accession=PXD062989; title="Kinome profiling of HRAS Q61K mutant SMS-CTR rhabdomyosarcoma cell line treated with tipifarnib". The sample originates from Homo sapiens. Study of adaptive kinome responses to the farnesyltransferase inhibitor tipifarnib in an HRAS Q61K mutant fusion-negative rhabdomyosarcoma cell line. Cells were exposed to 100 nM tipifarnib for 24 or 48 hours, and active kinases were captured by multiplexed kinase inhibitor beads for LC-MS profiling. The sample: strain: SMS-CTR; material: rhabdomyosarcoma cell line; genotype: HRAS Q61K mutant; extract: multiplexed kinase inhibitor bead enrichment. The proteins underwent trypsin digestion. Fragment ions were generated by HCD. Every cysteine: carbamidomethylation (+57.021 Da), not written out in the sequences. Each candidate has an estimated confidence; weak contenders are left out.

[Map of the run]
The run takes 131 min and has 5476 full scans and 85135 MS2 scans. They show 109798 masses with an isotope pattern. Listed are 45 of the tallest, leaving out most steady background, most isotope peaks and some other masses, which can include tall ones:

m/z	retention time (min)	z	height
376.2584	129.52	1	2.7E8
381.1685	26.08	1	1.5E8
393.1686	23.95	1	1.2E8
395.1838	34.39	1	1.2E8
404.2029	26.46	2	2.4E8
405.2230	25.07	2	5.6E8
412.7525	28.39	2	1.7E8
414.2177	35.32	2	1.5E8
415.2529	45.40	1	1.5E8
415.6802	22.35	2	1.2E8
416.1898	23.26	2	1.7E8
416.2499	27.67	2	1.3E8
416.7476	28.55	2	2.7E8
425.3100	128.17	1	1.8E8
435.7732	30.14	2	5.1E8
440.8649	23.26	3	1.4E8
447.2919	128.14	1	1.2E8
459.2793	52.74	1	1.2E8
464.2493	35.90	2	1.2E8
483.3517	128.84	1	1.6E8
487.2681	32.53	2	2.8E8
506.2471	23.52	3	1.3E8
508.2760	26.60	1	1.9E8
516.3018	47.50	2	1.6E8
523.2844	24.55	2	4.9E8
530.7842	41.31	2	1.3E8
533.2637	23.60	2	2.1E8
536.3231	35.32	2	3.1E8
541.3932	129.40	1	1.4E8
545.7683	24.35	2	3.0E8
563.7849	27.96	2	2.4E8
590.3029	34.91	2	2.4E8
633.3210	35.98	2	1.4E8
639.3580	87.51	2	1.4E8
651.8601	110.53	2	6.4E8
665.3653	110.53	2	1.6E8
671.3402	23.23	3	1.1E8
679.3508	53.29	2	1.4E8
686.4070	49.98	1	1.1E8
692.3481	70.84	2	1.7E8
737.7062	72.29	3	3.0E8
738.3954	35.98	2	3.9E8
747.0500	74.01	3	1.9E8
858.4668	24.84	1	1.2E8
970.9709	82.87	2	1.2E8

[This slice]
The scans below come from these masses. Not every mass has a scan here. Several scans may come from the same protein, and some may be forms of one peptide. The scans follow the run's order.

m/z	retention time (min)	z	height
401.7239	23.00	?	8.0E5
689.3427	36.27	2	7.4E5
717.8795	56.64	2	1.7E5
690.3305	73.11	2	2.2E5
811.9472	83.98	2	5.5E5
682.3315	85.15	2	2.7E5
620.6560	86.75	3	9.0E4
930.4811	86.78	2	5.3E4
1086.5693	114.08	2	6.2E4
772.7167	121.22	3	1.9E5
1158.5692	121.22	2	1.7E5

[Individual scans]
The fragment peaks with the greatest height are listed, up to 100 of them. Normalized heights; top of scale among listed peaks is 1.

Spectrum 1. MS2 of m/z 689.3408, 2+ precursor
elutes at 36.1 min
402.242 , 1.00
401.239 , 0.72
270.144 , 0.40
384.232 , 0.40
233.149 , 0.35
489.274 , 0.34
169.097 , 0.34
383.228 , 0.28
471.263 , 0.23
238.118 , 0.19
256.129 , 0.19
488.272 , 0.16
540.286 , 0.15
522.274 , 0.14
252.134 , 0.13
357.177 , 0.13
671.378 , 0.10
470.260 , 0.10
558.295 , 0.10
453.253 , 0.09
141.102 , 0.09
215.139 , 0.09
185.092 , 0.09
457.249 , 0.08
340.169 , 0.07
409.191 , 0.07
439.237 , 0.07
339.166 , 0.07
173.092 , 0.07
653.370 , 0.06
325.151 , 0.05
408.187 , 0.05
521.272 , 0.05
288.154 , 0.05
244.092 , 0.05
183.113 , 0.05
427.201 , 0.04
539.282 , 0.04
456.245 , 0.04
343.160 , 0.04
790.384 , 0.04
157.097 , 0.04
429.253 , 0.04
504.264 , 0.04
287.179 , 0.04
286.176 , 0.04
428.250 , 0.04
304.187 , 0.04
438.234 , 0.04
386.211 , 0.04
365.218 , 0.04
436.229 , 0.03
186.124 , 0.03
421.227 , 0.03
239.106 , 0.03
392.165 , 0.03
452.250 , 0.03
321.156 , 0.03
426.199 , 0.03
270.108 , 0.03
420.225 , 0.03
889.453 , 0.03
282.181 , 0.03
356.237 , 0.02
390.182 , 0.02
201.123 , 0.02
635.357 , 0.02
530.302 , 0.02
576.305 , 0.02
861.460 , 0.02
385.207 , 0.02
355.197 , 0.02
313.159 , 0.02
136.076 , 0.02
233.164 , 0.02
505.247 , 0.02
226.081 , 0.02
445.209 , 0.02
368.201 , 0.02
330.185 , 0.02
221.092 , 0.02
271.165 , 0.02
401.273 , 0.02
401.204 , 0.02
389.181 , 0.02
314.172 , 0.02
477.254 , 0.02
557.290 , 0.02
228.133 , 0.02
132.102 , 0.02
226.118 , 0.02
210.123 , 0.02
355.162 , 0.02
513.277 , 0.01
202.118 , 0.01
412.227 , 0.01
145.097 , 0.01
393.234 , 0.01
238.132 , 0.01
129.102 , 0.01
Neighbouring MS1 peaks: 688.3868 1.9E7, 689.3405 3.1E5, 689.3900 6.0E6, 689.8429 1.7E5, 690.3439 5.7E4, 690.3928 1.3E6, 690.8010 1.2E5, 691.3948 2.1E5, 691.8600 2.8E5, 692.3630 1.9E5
Proposed sequence: unassigned

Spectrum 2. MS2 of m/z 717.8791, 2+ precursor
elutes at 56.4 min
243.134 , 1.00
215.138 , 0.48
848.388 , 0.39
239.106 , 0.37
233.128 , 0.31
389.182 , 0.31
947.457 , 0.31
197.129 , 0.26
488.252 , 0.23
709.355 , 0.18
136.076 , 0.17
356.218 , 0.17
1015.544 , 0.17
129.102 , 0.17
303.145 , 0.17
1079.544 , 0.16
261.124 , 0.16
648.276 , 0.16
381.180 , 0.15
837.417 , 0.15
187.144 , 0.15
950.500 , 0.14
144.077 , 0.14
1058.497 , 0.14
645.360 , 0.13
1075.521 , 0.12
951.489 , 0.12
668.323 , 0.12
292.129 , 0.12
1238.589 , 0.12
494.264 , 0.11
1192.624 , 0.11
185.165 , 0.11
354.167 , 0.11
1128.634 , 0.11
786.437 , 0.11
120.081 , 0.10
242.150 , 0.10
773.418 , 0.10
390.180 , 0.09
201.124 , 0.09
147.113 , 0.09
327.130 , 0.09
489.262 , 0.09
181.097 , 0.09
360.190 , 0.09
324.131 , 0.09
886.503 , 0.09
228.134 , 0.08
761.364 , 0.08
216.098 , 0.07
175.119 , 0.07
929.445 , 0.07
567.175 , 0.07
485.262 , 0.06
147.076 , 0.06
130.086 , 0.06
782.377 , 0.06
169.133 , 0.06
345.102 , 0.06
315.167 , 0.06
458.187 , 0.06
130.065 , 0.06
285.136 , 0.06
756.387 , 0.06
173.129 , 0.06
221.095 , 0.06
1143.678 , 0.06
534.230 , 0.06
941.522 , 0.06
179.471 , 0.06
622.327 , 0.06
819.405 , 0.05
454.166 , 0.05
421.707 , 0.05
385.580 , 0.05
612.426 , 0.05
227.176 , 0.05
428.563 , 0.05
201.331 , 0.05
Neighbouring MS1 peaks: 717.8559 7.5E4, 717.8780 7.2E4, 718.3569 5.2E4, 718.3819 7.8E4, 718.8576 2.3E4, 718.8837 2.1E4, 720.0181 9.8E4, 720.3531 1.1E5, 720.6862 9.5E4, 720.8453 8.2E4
Proposed sequence: LEIELQSQLSM[Oxidation]K
Estimated confidence: secure
Labelled peaks: y1 at 147.11, y3 at 381.18, y4 at 494.26, y5 at 622.33, y6 at 709.36, y7 at 837.42, y8 at 950.50, y9 at 1079.54, y10 at 1192.62, b2 at 243.13, b3 at 356.22, b4 at 485.26, y1-H2O at 129.10, y1-NH3 at 130.09, y6-CH4SO at 645.36, y7-CH4SO at 773.42, y7-H2O at 819.41, y8-CH4SO at 886.50, y9-CH4SO at 1015.54, a2 at 215.14

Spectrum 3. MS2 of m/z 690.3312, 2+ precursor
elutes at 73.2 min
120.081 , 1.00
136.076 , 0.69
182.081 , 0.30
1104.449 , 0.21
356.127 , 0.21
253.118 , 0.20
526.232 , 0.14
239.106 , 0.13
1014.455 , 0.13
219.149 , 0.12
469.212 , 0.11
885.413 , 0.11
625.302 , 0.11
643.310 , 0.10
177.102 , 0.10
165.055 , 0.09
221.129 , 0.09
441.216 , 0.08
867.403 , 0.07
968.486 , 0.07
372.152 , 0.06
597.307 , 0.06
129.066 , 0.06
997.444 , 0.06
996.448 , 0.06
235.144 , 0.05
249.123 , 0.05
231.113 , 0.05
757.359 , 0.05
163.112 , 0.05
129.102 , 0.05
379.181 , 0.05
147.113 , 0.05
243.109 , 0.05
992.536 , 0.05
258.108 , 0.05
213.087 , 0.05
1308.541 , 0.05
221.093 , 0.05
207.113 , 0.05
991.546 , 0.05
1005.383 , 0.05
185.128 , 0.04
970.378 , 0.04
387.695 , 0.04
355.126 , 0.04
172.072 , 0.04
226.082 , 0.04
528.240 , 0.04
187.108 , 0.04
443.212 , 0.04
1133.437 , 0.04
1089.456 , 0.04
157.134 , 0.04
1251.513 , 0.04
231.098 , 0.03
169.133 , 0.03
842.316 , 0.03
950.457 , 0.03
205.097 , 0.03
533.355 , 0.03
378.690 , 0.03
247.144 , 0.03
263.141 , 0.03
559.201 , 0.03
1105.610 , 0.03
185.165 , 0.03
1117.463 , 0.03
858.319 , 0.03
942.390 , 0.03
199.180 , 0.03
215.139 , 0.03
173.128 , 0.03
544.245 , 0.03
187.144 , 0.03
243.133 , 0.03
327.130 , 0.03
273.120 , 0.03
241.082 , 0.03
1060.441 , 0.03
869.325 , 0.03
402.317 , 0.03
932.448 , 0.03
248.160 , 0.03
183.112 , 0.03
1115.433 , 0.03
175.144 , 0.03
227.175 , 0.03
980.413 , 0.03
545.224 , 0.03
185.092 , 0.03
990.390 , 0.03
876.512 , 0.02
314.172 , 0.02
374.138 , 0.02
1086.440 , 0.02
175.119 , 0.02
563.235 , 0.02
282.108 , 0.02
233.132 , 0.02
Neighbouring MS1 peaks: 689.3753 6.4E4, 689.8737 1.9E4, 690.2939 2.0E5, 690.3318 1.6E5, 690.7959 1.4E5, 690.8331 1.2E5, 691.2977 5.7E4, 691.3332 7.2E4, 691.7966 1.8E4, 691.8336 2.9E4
Proposed sequence: EPM[Oxidation]IGVNQELAY
Estimated confidence: secure
Labelled peaks: y1 at 182.08, y2 at 253.12, b3 at 374.14, b5 at 544.25, b6 at 643.31, b7 at 757.36, b8 at 885.41, b9 at 1014.46, b3-H2O at 356.13, b4-H2O at 469.21, b5-H2O at 526.23, b6-H2O at 625.30, b8-H2O at 867.40, b9-CH4SO at 950.46, b9-H2O at 996.45, internal ELA at 314.17, internal NQE at 372.15, imm(Y) at 136.08, b9-H2O isotope at 997.44

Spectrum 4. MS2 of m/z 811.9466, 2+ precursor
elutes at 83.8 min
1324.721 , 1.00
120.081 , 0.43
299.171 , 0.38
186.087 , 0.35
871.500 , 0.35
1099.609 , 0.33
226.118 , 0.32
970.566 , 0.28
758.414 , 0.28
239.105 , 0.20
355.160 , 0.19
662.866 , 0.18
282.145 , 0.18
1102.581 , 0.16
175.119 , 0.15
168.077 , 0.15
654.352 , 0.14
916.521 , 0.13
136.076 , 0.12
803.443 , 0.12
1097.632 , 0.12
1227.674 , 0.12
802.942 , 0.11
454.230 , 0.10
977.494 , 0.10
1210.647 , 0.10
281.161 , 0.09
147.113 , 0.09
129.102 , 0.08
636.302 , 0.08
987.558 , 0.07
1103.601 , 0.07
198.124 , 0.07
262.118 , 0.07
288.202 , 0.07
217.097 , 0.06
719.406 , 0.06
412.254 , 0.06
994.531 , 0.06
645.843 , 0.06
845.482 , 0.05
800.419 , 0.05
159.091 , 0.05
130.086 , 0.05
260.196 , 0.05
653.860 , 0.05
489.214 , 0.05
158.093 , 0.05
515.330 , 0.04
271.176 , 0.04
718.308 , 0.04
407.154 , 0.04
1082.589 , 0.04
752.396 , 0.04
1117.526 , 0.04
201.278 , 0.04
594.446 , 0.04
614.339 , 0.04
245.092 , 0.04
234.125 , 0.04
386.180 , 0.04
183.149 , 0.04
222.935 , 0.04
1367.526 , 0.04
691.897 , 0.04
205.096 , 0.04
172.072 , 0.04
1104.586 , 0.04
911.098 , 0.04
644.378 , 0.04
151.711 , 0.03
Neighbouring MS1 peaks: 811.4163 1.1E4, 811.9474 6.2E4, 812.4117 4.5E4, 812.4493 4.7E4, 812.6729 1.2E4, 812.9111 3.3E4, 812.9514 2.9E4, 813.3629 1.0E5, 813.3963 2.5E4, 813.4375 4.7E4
Proposed sequence: QGLPQEVLNENLLR
Estimated confidence: secure
Labelled peaks: y1 at 175.12, y2 at 288.20, y4 at 515.33, y5 at 644.38, y6 at 758.41, y7 at 871.50, y8 at 970.57, y9 at 1099.61, y10 at 1227.67, y10++ at 614.34, y11 at 1324.72, y11++ at 662.87, y12++ at 719.41, b2 at 186.09, b3 at 299.17, b7 at 752.40, y9-NH3 at 1082.59, y10-NH3 at 1210.65, y11-H2O++ at 653.86, y11-NH3++ at 654.35, b2-H2O at 168.08, b3-H2O at 281.16, b3-NH3 at 282.15, b6-NH3 at 636.30, a2 at 158.09, a3 at 271.18, precursor-H2O++ at 802.94, internal PQ-CO at 198.12, internal PQ at 226.12, internal PQE at 355.16, internal PQEV at 454.23, precursor-H2O++ isotope at 803.44

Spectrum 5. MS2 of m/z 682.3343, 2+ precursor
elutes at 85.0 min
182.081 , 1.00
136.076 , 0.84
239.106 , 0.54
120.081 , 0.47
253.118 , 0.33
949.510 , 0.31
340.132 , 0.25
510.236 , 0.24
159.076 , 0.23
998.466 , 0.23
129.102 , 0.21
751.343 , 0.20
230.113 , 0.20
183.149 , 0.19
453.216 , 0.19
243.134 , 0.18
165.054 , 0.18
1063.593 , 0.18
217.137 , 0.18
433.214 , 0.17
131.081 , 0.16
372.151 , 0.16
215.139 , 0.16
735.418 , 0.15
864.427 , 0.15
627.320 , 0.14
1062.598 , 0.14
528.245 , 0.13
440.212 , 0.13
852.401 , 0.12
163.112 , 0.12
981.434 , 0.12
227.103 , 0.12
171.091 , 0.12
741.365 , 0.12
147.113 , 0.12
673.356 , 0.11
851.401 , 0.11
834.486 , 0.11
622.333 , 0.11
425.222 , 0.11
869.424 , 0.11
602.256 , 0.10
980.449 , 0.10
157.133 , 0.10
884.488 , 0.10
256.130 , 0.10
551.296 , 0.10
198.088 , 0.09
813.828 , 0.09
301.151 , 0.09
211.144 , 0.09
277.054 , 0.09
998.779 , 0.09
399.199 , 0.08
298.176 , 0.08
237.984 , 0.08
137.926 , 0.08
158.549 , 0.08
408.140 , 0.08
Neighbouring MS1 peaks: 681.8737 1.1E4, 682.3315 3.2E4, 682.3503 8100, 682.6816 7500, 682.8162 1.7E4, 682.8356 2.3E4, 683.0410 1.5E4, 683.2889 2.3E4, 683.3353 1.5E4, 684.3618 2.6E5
Compared with scan 3, the neutral mass is about 15.99 Da lighter. The peaks in common include scan 3's y1 and y2. Shifted by that mass: that scan's b5 to 528.25, b6 to 627.32, b7 to 741.37, b8 to 869.42, b9 to 998.47.
Proposed sequence: EPMIGVNQELAY
Estimated confidence: secure
Labelled peaks: y1 at 182.08, y2 at 253.12, b2 at 227.10, b5 at 528.25, b6 at 627.32, b7 at 741.37, b8 at 869.42, b9 at 998.47, b3-H2O at 340.13, b4-H2O at 453.22, b5-H2O at 510.24, b8-H2O at 851.40, b8-NH3 at 852.40, b9-H2O at 980.45, b9-NH3 at 981.43, internal NQE at 372.15, internal GVNQ at 399.20, imm(Y) at 136.08

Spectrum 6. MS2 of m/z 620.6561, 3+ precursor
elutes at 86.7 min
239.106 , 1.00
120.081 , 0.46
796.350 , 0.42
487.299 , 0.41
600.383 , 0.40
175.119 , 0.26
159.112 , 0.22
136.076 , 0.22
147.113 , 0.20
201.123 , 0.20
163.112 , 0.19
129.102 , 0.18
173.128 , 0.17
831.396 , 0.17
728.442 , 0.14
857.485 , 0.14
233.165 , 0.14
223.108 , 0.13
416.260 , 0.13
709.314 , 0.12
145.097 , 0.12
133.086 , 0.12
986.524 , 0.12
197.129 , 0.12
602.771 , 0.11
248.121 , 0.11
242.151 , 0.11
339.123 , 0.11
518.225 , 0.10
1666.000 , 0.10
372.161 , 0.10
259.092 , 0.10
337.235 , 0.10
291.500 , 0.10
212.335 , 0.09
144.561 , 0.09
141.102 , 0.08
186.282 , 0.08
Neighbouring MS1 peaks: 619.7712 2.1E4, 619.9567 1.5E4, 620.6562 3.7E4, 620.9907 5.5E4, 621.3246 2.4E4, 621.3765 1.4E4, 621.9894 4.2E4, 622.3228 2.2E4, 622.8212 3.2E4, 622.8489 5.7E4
Proposed sequence: IQEM[Oxidation]IGSVEEQLAQLR
Estimated confidence: secure
Labelled peaks: y1 at 175.12, y3 at 416.26, y4 at 487.30, y5 at 600.38, y6 at 728.44, y7 at 857.49, y8 at 986.52, b2 at 242.15, b4 at 518.23

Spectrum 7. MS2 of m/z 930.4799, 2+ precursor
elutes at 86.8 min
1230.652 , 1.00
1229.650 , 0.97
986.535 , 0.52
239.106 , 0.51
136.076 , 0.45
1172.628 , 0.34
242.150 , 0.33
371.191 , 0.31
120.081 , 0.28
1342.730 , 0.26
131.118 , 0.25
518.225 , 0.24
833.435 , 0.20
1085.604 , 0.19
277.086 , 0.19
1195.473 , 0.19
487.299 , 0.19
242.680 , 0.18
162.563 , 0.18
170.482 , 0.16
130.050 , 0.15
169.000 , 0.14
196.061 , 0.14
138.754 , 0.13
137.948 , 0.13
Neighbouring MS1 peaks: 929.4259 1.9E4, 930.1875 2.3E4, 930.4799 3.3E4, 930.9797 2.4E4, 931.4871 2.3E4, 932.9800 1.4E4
The same neutral mass as scan 6, in a different charge state and at about the same time. Shared peaks include that scan's b2, b4, y4 and y8.
Proposed sequence: IQEM[Oxidation]IGSVEEQLAQLR
Estimated confidence: secure
Labelled peaks: y4 at 487.30, y8 at 986.54, y9 at 1085.60, y10 at 1172.63, y11 at 1229.65, y12 at 1342.73, b2 at 242.15, b3 at 371.19, b4 at 518.23, internal EM[Oxidation] at 277.09, y11 isotope at 1230.65

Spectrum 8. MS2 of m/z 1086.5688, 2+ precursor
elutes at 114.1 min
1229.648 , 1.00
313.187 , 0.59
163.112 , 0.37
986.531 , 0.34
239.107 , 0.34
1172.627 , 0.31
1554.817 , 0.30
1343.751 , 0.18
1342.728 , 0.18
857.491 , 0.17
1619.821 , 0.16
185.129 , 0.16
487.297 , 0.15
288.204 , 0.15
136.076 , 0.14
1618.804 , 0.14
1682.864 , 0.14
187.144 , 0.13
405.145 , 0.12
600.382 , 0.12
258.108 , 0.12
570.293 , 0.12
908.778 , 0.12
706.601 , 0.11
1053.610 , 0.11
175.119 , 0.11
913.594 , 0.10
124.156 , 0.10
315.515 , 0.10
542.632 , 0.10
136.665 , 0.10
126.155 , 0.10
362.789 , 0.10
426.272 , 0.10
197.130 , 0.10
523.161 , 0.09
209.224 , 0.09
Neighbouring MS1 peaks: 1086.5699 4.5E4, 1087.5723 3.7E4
Against scan 6, the neutral mass is about 312.18 Da heavier. The peaks in common include that scan's y1, y4, y5, y7 and y8.
Proposed sequence: LAQIQEM[Oxidation]IGSVEEQLAQLR
Estimated confidence: secure
Labelled peaks: y1 at 175.12, y2 at 288.20, y4 at 487.30, y5 at 600.38, y7 at 857.49, y8 at 986.53, y10 at 1172.63, y11 at 1229.65, y12 at 1342.73, y14 at 1618.80, b2 at 185.13, b3 at 313.19, b4 at 426.27, y14-CH4SO at 1554.82, y15-CH4SO at 1682.86, internal QE at 258.11, internal QEM[Oxidation] at 405.15, y14 isotope at 1619.82

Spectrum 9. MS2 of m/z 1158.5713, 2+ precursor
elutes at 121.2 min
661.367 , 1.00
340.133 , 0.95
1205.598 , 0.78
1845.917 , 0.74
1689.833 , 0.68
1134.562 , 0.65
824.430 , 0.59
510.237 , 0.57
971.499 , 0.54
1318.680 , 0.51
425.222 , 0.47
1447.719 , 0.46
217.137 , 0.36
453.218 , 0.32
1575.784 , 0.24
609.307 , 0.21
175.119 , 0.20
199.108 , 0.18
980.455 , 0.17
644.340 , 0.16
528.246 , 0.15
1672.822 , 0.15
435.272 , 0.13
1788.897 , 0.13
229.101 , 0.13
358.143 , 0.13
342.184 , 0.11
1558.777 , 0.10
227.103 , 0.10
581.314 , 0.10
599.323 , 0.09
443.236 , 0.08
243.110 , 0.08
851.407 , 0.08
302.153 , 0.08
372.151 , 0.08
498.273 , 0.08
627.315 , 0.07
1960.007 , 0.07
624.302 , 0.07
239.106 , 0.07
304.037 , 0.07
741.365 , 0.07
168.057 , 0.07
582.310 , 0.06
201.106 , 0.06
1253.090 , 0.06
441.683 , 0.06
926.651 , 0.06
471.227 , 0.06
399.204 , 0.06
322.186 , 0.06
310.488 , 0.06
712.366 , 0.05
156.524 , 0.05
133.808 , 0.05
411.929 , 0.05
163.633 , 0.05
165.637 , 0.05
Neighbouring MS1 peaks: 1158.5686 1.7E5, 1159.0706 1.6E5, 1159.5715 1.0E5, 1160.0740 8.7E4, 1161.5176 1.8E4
Compared with scan 5, this peptide measures about 952.47 Da heavier. The peaks in common include scan 5's b2, b5, b6 and b7. Moved by the same mass: that scan's y1 to 1134.56 (y8 here), y2 to 1205.60 (y9 here).
Proposed sequence: EPMIGVNQELAYFYPELFR
Estimated confidence: secure
Labelled peaks: y1 at 175.12, y2 at 322.19, y3 at 435.27, y5 at 661.37, y6 at 824.43, y7 at 971.50, y8 at 1134.56, y9 at 1205.60, y10 at 1318.68, y11 at 1447.72, y12 at 1575.78, y13 at 1689.83, y14 at 1788.90, y15 at 1845.92, b2 at 227.10, b3 at 358.14, b4 at 471.23, b5 at 528.25, b6 at 627.32, b7 at 741.37, y5-NH3 at 644.34, b3-H2O at 340.13, b4-H2O at 453.22, b5-H2O at 510.24, b6-H2O at 609.31, b8-H2O at 851.41, b9-H2O at 980.46, a2 at 199.11, a4 at 443.24, a6 at 599.32, internal PM-CO at 201.11, internal PM at 229.10, internal NQ at 243.11, internal MIG at 302.15, internal PMI at 342.18, internal NQE at 372.15, internal PMIG at 399.20, internal PMIGV at 498.27

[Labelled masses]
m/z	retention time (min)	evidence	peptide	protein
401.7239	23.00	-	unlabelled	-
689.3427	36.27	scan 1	unlabelled	-
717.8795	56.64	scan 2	LEIELQSQLSM[Oxidation]K	KRT14 (or a close relative), a contaminant
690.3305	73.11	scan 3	EPM[Oxidation]IGVNQELAY	CSN1S1 of Bos taurus, a contaminant
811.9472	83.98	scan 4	QGLPQEVLNENLLR	CSN1S1 of Bos taurus, a contaminant
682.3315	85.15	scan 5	EPMIGVNQELAY	CSN1S1 of Bos taurus, a contaminant
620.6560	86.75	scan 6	IQEM[Oxidation]IGSVEEQLAQLR	KRT14 (or a close relative), a contaminant
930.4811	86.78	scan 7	IQEM[Oxidation]IGSVEEQLAQLR	KRT14 (or a close relative), a contaminant
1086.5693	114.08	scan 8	LAQIQEM[Oxidation]IGSVEEQLAQLR	KRT14 (or a close relative), a contaminant
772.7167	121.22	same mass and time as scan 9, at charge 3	EPMIGVNQELAYFYPELFR	CSN1S1 of Bos taurus, a contaminant
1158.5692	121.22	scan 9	EPMIGVNQELAYFYPELFR	CSN1S1 of Bos taurus, a contaminant

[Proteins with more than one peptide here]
- Scans 2, 6, 7 and 8: 3 peptides of Keratin, type I cytoskeletal 14 (KRT14, P02533), a common contaminant. These scans cover residues 341-352 and 370-388 of its 472 residues. 1 of the peptides could also come from a close relative.
- Scans 3, 4, 5 and 9: 3 peptides of Alpha-S1-casein (CSN1S1, P02662, Bos taurus), a common contaminant. These scans cover residues 24-37 and 148-166 of its 214 residues.